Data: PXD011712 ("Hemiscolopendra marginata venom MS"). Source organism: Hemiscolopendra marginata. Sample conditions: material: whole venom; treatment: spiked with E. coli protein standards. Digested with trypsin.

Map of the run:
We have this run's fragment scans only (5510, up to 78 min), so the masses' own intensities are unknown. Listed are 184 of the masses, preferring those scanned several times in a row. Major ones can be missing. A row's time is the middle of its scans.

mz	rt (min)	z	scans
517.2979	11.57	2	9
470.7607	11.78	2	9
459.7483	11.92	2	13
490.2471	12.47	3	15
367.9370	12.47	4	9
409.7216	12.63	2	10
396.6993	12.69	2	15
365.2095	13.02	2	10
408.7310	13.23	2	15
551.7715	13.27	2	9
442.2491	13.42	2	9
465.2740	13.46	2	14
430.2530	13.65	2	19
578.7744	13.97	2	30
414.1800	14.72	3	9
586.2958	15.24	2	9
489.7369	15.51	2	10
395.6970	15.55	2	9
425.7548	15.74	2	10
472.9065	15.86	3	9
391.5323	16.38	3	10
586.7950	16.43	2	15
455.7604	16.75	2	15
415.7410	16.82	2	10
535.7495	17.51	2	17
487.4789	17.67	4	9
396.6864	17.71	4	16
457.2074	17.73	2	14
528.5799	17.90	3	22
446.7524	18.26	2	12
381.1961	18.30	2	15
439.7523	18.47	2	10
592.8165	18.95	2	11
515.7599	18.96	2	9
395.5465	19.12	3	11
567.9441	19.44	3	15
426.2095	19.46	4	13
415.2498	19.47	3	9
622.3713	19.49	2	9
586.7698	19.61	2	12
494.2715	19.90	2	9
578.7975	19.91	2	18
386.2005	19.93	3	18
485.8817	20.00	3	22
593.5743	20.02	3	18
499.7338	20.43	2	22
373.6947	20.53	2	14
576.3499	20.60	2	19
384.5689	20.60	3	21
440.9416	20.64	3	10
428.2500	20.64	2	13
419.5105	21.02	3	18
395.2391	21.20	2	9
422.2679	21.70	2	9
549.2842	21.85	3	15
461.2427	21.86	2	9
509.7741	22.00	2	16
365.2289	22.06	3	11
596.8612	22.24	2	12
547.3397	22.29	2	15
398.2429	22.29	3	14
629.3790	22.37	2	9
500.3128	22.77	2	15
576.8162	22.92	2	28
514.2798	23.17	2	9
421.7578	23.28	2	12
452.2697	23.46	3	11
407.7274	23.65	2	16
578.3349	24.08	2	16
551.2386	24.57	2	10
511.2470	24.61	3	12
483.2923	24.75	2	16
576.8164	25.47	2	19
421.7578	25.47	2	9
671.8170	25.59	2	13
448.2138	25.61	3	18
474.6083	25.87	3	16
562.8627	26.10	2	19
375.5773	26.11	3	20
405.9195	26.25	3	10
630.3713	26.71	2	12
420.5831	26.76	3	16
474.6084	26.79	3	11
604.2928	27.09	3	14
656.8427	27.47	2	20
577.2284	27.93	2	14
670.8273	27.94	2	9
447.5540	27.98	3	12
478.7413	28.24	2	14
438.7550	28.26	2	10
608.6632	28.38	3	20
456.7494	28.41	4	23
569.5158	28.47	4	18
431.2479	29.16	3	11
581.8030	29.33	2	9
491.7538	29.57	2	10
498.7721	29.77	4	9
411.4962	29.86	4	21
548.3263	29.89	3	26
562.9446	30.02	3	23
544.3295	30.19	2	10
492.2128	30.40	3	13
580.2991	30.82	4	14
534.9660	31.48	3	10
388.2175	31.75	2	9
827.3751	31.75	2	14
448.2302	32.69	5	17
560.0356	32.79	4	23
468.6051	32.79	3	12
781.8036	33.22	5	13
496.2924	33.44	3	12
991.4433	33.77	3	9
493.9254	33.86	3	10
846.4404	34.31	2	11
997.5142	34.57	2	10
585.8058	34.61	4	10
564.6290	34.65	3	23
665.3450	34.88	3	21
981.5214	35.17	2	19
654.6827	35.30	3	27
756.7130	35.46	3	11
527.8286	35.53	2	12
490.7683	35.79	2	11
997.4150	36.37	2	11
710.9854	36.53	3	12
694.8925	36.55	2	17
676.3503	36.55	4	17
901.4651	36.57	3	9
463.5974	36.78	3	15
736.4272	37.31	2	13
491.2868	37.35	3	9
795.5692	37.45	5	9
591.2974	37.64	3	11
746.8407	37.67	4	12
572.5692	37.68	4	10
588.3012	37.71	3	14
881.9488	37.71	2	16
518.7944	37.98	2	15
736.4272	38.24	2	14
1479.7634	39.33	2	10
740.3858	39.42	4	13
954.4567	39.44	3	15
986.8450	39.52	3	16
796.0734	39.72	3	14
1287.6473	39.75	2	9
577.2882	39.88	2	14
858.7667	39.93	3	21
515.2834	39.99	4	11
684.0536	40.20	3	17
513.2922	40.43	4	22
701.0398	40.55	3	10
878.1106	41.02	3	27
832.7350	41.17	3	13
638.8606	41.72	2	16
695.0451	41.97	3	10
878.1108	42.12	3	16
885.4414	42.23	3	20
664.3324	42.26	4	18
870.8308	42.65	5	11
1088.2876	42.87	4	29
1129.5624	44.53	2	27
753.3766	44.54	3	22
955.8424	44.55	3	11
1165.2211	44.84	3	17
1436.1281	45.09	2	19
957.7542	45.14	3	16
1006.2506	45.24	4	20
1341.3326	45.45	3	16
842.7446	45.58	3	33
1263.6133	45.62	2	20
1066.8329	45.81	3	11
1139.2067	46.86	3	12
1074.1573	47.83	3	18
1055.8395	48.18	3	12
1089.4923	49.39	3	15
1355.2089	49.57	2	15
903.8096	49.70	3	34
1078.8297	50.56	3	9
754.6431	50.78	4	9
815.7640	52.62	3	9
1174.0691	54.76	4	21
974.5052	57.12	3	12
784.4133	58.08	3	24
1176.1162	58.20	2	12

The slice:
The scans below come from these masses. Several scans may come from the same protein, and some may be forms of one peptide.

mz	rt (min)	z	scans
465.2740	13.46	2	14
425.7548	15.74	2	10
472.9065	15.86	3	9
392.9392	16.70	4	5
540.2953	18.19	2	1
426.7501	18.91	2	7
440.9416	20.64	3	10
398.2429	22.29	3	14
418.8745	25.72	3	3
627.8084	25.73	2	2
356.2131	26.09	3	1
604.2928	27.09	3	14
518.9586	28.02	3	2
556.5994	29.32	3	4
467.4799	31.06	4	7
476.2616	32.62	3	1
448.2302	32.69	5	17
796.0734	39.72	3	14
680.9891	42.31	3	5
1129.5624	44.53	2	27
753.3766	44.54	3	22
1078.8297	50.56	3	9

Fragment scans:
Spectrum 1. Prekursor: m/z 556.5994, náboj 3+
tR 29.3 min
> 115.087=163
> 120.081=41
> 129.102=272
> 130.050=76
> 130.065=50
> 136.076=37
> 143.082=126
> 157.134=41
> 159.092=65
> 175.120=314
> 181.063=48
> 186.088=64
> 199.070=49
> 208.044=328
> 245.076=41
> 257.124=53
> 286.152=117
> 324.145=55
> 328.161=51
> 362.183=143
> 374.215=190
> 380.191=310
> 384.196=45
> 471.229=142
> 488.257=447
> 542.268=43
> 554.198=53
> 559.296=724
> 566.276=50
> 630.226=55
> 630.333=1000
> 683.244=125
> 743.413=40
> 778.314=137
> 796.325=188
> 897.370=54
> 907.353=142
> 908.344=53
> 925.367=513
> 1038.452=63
Sequences that fit:
1. ELHWDDEIAANAQR - secure, 99%
Source protein: a variant or close relative of Cysteine-rich venom protein (A0A646QI21, Hemiscolopendra marginata)
Fragment assignments: y1 (175.12), y3 (374.22), y4 (488.26), y5 (559.30), y6 (630.33), y7 (743.41), b3 (380.19), b4 (566.28), b6 (796.33), b7 (925.37), b8 (1038.45), y2-NH3 (286.15), y4-NH3 (471.23), y5-NH3 (542.27), b3-H2O (362.18), b6-H2O (778.31), b7-H2O (907.35), a7 (897.37), int. AA-CO (115.09), int. AA (143.08), int. AN (186.09), int. DE (245.08), int. AAN (257.12), int. HW (324.15), int. AANA (328.16), int. HWDD (554.20), W immonium (159.09)

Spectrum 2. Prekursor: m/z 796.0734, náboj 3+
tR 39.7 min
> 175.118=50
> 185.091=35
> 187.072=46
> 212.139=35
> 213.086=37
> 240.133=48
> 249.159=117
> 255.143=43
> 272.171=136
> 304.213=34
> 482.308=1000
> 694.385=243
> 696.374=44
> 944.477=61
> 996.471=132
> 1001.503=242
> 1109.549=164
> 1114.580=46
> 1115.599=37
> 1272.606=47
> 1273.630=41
Sequences that fit:
1. KYQYLGENIYIGSYPDPIPR - secure, 99%
Source protein: Cysteine-rich venom protein (A0A646QI21, Hemiscolopendra marginata)
Fragment assignments: y1 (175.12), y2 (272.17), y4 (482.31), y6 (694.39), y8 (944.48), y9 (1001.50), y10 (1114.58), b5 (696.37), b8 (996.47), b9 (1109.55), b10 (1272.61), y2-NH3 (255.14), int. PD-CO (185.09), int. GE (187.07), int. PD (213.09)

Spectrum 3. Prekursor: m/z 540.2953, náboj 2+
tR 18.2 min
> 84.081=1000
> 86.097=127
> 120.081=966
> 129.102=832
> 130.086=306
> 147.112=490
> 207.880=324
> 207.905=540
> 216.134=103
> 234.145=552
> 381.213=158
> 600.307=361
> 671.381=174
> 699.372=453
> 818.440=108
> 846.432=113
Sequences that fit:
1. TRGDAVVFSK - probable, 90%
Source protein: Venom protein (A0A646QII8, Hemiscolopendra marginata)
Fragment assignments: y1 (147.11), y2 (234.15), y3 (381.21), b6 (600.31), b7 (699.37), b8 (846.43), y1-H2O (129.10), y1-NH3 (130.09), y2-H2O (216.13), a7 (671.38), K-NH3 immonium (84.08), F immonium (120.08)

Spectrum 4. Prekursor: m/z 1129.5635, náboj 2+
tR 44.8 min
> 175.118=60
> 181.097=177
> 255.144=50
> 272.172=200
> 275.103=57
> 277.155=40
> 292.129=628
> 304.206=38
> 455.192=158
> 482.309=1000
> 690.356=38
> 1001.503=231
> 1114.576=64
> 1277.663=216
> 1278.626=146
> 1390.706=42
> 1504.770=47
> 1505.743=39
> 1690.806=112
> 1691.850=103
Compared with scan 2, the neutral mass is about 128.09 Da lighter. Recurring here: scan 2's y1, y2, y4, y9 and y10.
Sequences that fit:
1. YQYLGENIYIGSYPDPIPR - secure, 99%
Source protein: Cysteine-rich venom protein (A0A646QI21, Hemiscolopendra marginata)
Fragment assignments: y1 (175.12), y2 (272.17), y4 (482.31), y9 (1001.50), y10 (1114.58), y11 (1277.66), y13 (1504.77), b2 (292.13), b3 (455.19), y2-NH3 (255.14), b2-NH3 (275.10), int. YL (277.16)

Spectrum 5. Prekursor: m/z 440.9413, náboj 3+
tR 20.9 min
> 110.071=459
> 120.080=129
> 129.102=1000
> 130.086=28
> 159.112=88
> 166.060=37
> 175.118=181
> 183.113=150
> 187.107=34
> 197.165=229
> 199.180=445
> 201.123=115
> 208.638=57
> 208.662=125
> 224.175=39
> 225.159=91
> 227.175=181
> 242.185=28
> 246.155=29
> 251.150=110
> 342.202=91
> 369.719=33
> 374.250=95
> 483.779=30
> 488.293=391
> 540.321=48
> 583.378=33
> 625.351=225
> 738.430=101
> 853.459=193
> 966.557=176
Sequences that fit:
1. KLILDLHNKAR - secure, 99%
Source protein: Cysteine-rich venom protein (A0A646QI21, Hemiscolopendra marginata)
Fragment assignments: y1 (175.12), y2 (246.16), y3 (374.25), y4 (488.29), y5 (625.35), y6 (738.43), y6²⁺ (369.72), y7 (853.46), y8²⁺ (483.78), y9²⁺ (540.32), b2 (242.19), b5 (583.38), b2-H2O (224.18), b2-NH3 (225.16), int. LI-CO (199.18), int. LI (227.18), int. LH (251.15), int. ILD (342.20), H immonium (110.07)

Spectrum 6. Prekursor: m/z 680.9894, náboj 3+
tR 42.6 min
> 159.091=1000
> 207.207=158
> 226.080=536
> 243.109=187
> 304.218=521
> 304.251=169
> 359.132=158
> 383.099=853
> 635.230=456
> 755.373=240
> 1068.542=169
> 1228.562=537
Sequences that fit:
1. NQIGDWVC(+57.02)LAEHESNLR - probable, 90%
Source protein: lysozyme (A0A646QDT3, Hemiscolopendra marginata)
Fragment assignments: y6 (755.37), y9 (1068.54), y10 (1228.56), b2 (243.11), b2-NH3 (226.08), int. GDW (359.13), W immonium (159.09)

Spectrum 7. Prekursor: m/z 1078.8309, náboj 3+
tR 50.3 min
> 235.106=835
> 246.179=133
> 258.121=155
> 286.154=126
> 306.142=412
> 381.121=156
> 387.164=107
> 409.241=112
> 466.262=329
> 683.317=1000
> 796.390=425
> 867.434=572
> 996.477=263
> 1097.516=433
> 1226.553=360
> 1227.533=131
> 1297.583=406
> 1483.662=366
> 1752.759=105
Sequences that fit:
1. SFASSGGPMIGHYTQMVWAETEALGC(+57.02)GYVK - probable, 90%
Source protein: a variant or close relative of Cysteine-rich venom protein (A0A646QI21, Hemiscolopendra marginata)
Fragment assignments: y2 (246.18), y3 (409.24), y4 (466.26), y6 (683.32), y7 (796.39), y8 (867.43), y9 (996.48), y10 (1097.52), y11 (1226.55), y12 (1297.58), y13 (1483.66), b2 (235.11), b3 (306.14), int. WA (258.12), int. VW (286.15), int. C(+57.02)GY (381.12), int. WAE (387.16)

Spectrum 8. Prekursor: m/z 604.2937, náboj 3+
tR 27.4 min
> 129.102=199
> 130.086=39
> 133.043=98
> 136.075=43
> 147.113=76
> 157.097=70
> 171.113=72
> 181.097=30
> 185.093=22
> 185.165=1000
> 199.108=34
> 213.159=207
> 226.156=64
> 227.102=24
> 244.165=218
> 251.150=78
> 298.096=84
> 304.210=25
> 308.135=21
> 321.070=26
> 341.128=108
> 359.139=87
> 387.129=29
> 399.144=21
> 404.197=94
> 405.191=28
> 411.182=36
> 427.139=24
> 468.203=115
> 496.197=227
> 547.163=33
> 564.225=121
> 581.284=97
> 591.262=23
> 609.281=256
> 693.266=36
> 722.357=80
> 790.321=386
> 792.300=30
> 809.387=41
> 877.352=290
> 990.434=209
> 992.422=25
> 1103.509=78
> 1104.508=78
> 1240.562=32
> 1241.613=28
Sequences that fit:
1. LVPTC(+57.02)HLLSPEC(+57.02)C(+57.02)PK - secure, 99%
Source protein: SLPTX10 (A0A646QDG0, Hemiscolopendra marginata)
Fragment assignments: y1 (147.11), y2 (244.17), y3 (404.20), y4 (564.23), y5 (693.27), y6 (790.32), y7 (877.35), y8 (990.43), y9 (1103.51), b2 (213.16), y1-H2O (129.10), y1-NH3 (130.09), y2-H2O (226.16), a2 (185.17), int. SP-CO (157.10), int. PT-CO (171.11), int. PT-H2O (181.10), int. SP (185.09), int. PT (199.11), int. PE (227.10), int. HL (251.15), int. C(+57.02)H (298.10), int. C(+57.02)C(+57.02) (321.07), int. PTC(+57.02)-H2O (341.13), int. PTC(+57.02) (359.14), int. PEC(+57.02) (387.13), int. TC(+57.02)H (399.14), int. C(+57.02)HL (411.18), int. PTC(+57.02)H (496.20), int. PEC(+57.02)C(+57.02) (547.16), int. PTC(+57.02)HL (609.28), C(cam) immonium (133.04), y9 M+1 (1104.51)

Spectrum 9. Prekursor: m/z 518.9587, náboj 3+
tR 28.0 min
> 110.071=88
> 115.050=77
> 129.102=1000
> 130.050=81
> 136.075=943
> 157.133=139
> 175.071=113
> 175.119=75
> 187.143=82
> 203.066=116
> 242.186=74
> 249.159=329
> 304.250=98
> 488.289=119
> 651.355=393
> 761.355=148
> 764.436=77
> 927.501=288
Sequences that fit:
1. DSLALKYIYANRK - probable, 90%
Source protein: SLPTX10 (A0A646QDG0, Hemiscolopendra marginata)
Fragment assignments: y4 (488.29), y5 (651.36), y6 (764.44), y7 (927.50), b2 (203.07), y1-H2O (129.10), a2 (175.07), int. LK (242.19), Y immonium (136.08)

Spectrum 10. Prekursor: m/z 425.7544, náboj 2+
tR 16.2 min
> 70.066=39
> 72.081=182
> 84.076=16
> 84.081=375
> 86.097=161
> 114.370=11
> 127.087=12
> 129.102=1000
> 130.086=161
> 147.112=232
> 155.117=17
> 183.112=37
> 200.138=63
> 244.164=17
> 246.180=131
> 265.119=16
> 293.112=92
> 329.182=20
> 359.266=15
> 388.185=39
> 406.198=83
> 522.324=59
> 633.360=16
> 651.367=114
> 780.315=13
Sequences that fit: no reliable match

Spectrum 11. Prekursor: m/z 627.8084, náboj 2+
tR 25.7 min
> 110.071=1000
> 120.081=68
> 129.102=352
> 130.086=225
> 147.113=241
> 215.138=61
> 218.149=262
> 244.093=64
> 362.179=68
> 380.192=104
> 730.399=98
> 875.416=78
Sequences that fit:
1. ELHWDNEIAK - probable, 90%
Source protein: a variant or close relative of Cysteine-rich venom protein (A0A646QI21, Hemiscolopendra marginata)
Fragment assignments: y1 (147.11), y2 (218.15), y7 (875.42), b3 (380.19), y1-H2O (129.10), y1-NH3 (130.09), b3-H2O (362.18), a2 (215.14), int. NE (244.09), H immonium (110.07)

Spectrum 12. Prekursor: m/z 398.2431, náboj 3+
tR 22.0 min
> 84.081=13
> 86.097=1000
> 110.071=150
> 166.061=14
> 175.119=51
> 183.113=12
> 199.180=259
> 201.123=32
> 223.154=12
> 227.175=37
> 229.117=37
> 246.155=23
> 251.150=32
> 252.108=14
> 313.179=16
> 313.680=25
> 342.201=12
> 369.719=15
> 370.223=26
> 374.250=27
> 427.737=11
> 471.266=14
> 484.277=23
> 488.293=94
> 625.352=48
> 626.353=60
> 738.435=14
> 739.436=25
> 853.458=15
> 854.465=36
Relative to scan 5, this peptide measures about 128.09 Da lighter. The peaks in common include that scan's y1, y2, y3, y4, y5, y6, y6²⁺ and y7.
Sequences that fit:
1. LILDLHNKAR - secure, 99%
Source protein: Cysteine-rich venom protein (A0A646QI21, Hemiscolopendra marginata)
Fragment assignments: y1 (175.12), y2 (246.16), y3 (374.25), y4 (488.29), y5 (625.35), y5²⁺ (313.18), y6 (738.44), y6²⁺ (369.72), y7 (853.46), b2 (227.18), y4-NH3 (471.27), a2 (199.18), int. LD-CO (201.12), int. LH-CO (223.15), int. LD (229.12), int. LH (251.15), int. HN (252.11), int. ILD (342.20), K-NH3 immonium (84.08), L/I immonium (86.10), H immonium (110.07)

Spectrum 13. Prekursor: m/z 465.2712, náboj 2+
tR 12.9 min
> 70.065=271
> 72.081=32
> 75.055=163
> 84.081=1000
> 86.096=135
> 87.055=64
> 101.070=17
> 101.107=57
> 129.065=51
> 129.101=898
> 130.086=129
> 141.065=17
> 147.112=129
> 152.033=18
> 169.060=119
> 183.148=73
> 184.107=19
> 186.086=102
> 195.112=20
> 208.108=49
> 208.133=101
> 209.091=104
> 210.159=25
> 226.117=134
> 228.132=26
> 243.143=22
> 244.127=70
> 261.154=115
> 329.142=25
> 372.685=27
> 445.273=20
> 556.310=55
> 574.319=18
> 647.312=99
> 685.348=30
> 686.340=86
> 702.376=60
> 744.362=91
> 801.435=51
Sequences that fit: not identified

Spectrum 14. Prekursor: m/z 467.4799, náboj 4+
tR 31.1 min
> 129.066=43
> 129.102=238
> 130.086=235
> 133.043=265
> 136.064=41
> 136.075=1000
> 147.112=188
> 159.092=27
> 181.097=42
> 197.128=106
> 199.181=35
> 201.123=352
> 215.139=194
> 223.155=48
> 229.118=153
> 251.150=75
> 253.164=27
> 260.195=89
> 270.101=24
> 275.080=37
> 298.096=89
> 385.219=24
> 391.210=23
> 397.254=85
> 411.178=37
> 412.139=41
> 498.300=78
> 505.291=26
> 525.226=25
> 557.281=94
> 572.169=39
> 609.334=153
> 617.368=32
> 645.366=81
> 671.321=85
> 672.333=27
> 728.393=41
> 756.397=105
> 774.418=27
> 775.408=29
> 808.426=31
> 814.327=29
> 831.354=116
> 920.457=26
Sequences that fit:
1. VEILRDFYC(+57.02)NC(+57.02)HIK - secure, 99%
Source protein: SLPTX15 (A0A646QDX6, Hemiscolopendra marginata)
Fragment assignments: y1 (147.11), y2 (260.20), y3 (397.25), y4 (557.28), y5 (671.32), y6 (831.35), b2 (229.12), y1-H2O (129.10), y1-NH3 (130.09), y6-NH3 (814.33), a2 (201.12), int. HI-CO (223.16), int. HI (251.15), int. C(+57.02)H-CO (270.10), int. C(+57.02)N (275.08), int. C(+57.02)H (298.10), int. LRD (385.22), int. C(+57.02)HI (411.18), int. NC(+57.02)H (412.14), int. ILRD (498.30), int. C(+57.02)NC(+57.02)H (572.17), C(cam) immonium (133.04), Y immonium (136.08)

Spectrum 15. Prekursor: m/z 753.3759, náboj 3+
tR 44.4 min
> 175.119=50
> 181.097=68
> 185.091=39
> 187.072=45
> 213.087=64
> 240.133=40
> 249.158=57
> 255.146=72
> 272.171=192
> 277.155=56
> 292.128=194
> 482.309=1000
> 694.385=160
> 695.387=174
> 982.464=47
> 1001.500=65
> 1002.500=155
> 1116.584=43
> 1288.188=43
The same neutral mass as scan 4, at another charge and at about the same time. Recurring here: scan 4's b2, y1, y2, y4 and y9.
Sequences that fit:
1. YQYLGENIYIGSYPDPIPR - probable, 90%
Source protein: Cysteine-rich venom protein (A0A646QI21, Hemiscolopendra marginata)
Fragment assignments: y1 (175.12), y2 (272.17), y4 (482.31), y6 (694.39), y9 (1001.50), b2 (292.13), y2-NH3 (255.15), int. PD-CO (185.09), int. GE (187.07), int. PD (213.09), int. YL-CO (249.16), int. YL (277.16)

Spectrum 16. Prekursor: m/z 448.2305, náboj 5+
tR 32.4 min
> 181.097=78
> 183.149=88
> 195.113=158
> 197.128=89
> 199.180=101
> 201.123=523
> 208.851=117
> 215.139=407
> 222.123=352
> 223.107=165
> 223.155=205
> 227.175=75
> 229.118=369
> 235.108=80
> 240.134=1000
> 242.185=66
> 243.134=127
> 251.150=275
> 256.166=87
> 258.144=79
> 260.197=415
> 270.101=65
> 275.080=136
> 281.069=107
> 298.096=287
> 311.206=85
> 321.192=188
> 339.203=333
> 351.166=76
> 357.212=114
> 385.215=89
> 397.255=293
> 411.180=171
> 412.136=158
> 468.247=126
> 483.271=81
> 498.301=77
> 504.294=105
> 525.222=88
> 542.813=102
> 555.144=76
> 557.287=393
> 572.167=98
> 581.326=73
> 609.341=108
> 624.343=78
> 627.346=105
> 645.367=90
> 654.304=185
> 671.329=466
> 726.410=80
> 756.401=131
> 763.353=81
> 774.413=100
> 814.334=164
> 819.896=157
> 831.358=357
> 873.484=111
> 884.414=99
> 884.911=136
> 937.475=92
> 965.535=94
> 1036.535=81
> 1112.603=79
Against scan 14, the neutral mass is about 370.23 Da heavier. Shared peaks include that scan's y2, y3, y4, y5 and y6.
Sequences that fit:
1. IEKVEILRDFYC(+57.02)NC(+57.02)HIK - secure, 99%
Source protein: SLPTX15 (A0A646QDX6, Hemiscolopendra marginata)
Fragment assignments: y2 (260.20), y3 (397.26), y4 (557.29), y5 (671.33), y6 (831.36), y11²⁺ (763.35), y12²⁺ (819.90), y13²⁺ (884.41), b2 (243.13), y2-H2O (242.19), y5-NH3 (654.30), y6-NH3 (814.33), b5-H2O (581.33), a2 (215.14), int. EKV-H2O (339.20), int. EKV (357.21), int. C(+57.02)HI (411.18), int. NC(+57.02)H (412.14), int. ILRD (498.30), int. NC(+57.02)HI (525.22), int. C(+57.02)NC(+57.02)H (572.17), y13²⁺ M+1 (884.91)

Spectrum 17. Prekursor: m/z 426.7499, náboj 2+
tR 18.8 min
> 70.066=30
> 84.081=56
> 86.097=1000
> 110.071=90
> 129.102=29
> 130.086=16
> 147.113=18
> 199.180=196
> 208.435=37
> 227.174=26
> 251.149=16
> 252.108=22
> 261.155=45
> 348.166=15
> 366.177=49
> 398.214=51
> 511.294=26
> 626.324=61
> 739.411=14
Sequences that fit:
1. LLDLHNK - outside chance, 35%
2. ILDLHNK - outside chance, 30%
3. ILDIHNK - outside chance, 30%
Source protein: Cysteine-rich venom protein (A0A646QI21, Hemiscolopendra marginata)
Fragment assignments, assuming the first: y1 (147.11), y2 (261.16), y3 (398.21), y4 (511.29), y5 (626.32), y6 (739.41), b2 (227.17), y1-H2O (129.10), y1-NH3 (130.09), a2 (199.18), int. LH (251.15), int. HN (252.11), int. DLH (366.18), K-NH3 immonium (84.08), L/I immonium (86.10), H immonium (110.07)

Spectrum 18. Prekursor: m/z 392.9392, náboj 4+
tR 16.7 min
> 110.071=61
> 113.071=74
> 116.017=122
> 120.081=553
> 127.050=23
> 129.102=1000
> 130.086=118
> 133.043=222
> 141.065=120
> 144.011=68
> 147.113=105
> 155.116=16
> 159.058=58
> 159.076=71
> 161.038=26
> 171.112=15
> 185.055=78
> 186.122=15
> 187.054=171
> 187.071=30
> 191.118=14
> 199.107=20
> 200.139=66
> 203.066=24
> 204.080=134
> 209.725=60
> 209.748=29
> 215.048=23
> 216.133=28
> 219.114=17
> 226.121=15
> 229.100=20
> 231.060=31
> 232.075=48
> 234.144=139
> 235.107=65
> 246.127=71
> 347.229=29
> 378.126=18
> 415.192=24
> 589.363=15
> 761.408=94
Sequences that fit:
1. C(+57.02)ADDFAKGDGGKISK - probable, 90%
Source protein: SLPTX15 (A0A646QEE0, Hemiscolopendra marginata)
Fragment assignments: y1 (147.11), y2 (234.14), y3 (347.23), y6 (589.36), y8 (761.41), b2 (232.08), y1-H2O (129.10), y1-NH3 (130.09), y2-H2O (216.13), a1 (133.04), a2 (204.08), int. DDF (378.13), F immonium (120.08)

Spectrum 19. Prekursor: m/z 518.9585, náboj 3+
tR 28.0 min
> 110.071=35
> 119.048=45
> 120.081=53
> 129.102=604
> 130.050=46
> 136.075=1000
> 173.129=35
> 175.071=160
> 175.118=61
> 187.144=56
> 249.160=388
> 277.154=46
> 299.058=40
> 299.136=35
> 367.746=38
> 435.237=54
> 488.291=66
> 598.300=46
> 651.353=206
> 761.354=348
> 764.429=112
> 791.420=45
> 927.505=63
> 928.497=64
Same precursor as scan 9 and at about the same time. Shared peaks include that scan's y4, y5, y6 and y7.
Sequences that fit:
1. DSLALKYIYANRK - probable, 90%
Source protein: SLPTX10 (A0A646QDG0, Hemiscolopendra marginata)
Fragment assignments: y4 (488.29), y5 (651.35), y6 (764.43), y7 (927.51), b7 (791.42), y1-H2O (129.10), a2 (175.07), int. YI-CO (249.16), int. YI (277.15), Y immonium (136.08)

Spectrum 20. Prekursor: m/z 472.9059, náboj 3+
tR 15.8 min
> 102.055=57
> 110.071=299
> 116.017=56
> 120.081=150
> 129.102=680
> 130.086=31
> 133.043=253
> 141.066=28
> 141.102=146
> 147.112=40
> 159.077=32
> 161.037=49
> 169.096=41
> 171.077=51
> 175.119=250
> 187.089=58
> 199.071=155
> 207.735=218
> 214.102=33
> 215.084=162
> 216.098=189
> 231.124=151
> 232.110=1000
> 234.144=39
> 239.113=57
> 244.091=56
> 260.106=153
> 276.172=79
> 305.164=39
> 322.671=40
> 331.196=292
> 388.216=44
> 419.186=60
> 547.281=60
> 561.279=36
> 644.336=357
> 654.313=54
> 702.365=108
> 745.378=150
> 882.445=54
Sequences that fit:
1. C(+57.02)VFKHTPKDER - secure, 99%
Source protein: Cysteine-rich venom protein (A0A646QI21, Hemiscolopendra marginata)
Fragment assignments: y1 (175.12), y3 (419.19), y4 (547.28), y5 (644.34), y5²⁺ (322.67), y6 (745.38), y7 (882.45), b2 (260.11), b5-H2O (654.31), a1 (133.04), a2 (232.11), int. HT (239.11), int. FK (276.17), E immonium (102.06), H immonium (110.07), F immonium (120.08)

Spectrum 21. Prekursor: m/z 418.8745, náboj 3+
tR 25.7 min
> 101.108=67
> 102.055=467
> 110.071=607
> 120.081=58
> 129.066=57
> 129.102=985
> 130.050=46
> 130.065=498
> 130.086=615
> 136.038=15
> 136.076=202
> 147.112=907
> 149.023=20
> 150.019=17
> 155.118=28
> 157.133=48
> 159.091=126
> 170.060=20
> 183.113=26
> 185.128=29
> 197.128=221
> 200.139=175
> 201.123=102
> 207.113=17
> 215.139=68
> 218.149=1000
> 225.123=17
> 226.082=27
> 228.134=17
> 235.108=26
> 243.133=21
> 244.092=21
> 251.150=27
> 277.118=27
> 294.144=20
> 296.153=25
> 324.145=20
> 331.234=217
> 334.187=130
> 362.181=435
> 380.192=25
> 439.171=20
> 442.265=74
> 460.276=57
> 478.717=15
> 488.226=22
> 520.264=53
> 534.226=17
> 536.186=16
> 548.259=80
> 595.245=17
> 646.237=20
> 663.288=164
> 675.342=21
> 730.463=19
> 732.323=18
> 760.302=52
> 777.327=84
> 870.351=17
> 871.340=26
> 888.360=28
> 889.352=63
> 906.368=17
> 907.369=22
Same neutral mass as scan 11, in a different charge state and at about the same time. Recurring here: scan 11's b3, y1 and y2.
Sequences that fit:
1. ELHWDNEIAK - secure, 99%
Source protein: a variant or close relative of Cysteine-rich venom protein (A0A646QI21, Hemiscolopendra marginata)
Fragment assignments: y1 (147.11), y2 (218.15), y3 (331.23), y4 (460.28), b2 (243.13), b3 (380.19), y1-H2O (129.10), y1-NH3 (130.09), y2-H2O (200.14), y2-NH3 (201.12), y4-H2O (442.27), b2-H2O (225.12), b3-H2O (362.18), b4-H2O (548.26), b5-H2O (663.29), b6-H2O (777.33), b7-H2O (906.37), a1 (102.06), a2 (215.14), int. IA-CO (157.13), int. IA (185.13), int. NE-H2O (226.08), int. NE (244.09), int. LH (251.15), int. HW (324.15), int. HWD (439.17), K immonium (101.11), H immonium (110.07), W immonium (159.09)

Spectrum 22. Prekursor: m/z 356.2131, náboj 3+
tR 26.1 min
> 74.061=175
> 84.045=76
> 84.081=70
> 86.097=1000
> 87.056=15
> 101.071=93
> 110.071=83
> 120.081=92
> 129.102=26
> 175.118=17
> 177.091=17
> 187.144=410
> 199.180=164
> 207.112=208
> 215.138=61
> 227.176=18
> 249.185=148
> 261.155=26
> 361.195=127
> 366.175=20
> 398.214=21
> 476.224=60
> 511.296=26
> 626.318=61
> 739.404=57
Sequences that fit:
1. TLILDLHNK - secure, 99%
Source protein: a variant or close relative of Cysteine-rich venom protein (A0A646QI21, Hemiscolopendra marginata)
Fragment assignments: y1²⁺ (74.06), y2 (261.16), y3 (398.21), y4 (511.30), y5 (626.32), y6 (739.40), b2 (215.14), y1-H2O (129.10), a2 (187.14), int. LI-CO (199.18), int. LI (227.18), int. DLH (366.18), K-NH3 immonium (84.08), L/I immonium (86.10), N immonium (87.06), H immonium (110.07)

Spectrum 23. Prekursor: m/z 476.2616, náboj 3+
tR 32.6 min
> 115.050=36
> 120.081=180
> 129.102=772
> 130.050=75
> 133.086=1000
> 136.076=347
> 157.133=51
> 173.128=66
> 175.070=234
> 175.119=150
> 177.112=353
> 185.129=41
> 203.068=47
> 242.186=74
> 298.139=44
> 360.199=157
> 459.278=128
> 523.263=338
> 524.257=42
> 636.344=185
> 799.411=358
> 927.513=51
Compared with scan 19, this peptide measures about 128.09 Da lighter. Shifted by that mass: that scan's y4 to 360.20 (y3 here), y5 to 523.26 (y4 here), y6 to 636.34 (y5 here), y7 to 799.41 (y6 here).
Sequences that fit:
1. DSLALKYIYANR - secure, 99%
Source protein: SLPTX10 (A0A646QDG0, Hemiscolopendra marginata)
Fragment assignments: y1 (175.12), y3 (360.20), y4 (523.26), y5 (636.34), y6 (799.41), y7 (927.51), b2 (203.07), b3-H2O (298.14), a2 (175.07), int. LA-CO (157.13), int. LA (185.13), int. LK (242.19), Y immonium (136.08)

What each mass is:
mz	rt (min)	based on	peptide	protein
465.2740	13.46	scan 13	no label	-
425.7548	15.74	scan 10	no label	-
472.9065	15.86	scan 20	C(+57.02)VFKHTPKDER	Cysteine-rich venom protein (A0A646QI21)
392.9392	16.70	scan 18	C(+57.02)ADDFAKGDGGKISK	SLPTX15 (A0A646QEE0)
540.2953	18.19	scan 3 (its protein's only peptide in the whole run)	TRGDAVVFSK	Venom protein (A0A646QII8) (rests on one peptide)
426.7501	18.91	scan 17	LLDLHNK (I or L uncertain)	Cysteine-rich venom protein (A0A646QI21)
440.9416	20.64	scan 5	KLILDLHNKAR	Cysteine-rich venom protein (A0A646QI21)
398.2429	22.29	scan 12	LILDLHNKAR	Cysteine-rich venom protein (A0A646QI21)
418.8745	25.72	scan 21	ELHWDNEIAK	a variant or close relative of Cysteine-rich venom protein (A0A646QI21)
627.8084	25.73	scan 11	ELHWDNEIAK	a variant or close relative of Cysteine-rich venom protein (A0A646QI21)
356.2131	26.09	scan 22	TLILDLHNK	a variant or close relative of Cysteine-rich venom protein (A0A646QI21)
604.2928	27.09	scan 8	LVPTC(+57.02)HLLSPEC(+57.02)C(+57.02)PK	SLPTX10 (A0A646QDG0)
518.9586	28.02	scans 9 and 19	DSLALKYIYANRK	SLPTX10 (A0A646QDG0)
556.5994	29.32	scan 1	ELHWDDEIAANAQR	a variant or close relative of Cysteine-rich venom protein (A0A646QI21)
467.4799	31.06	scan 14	VEILRDFYC(+57.02)NC(+57.02)HIK	SLPTX15 (A0A646QDX6)
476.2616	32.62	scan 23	DSLALKYIYANR	SLPTX10 (A0A646QDG0)
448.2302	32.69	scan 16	IEKVEILRDFYC(+57.02)NC(+57.02)HIK	SLPTX15 (A0A646QDX6)
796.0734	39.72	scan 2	KYQYLGENIYIGSYPDPIPR	Cysteine-rich venom protein (A0A646QI21)
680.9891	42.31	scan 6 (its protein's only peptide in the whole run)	NQIGDWVC(+57.02)LAEHESNLR	lysozyme (A0A646QDT3) (rests on one peptide)
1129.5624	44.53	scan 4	YQYLGENIYIGSYPDPIPR	Cysteine-rich venom protein (A0A646QI21)
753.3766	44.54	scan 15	YQYLGENIYIGSYPDPIPR	Cysteine-rich venom protein (A0A646QI21)
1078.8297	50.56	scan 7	SFASSGGPMIGHYTQMVWAETEALGC(+57.02)GYVK	a variant or close relative of Cysteine-rich venom protein (A0A646QI21)

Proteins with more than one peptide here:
- Scans 1, 2, 4, 5, 7, 11, 12, 15, 17, 20, 21 and 22: 10 peptides of Cysteine-rich venom protein (A0A646QI21, Hemiscolopendra marginata) or of its close relatives.
- Scans 8, 9, 19 and 23: 3 peptides of SLPTX10 (A0A646QDG0, Hemiscolopendra marginata). These scans cover residues 44-56 and 64-78 of its 99 residues.
- Scans 14 and 16: 2 peptides of SLPTX15 (A0A646QDX6, Hemiscolopendra marginata). These scans cover residues 58-74 of its 76 residues.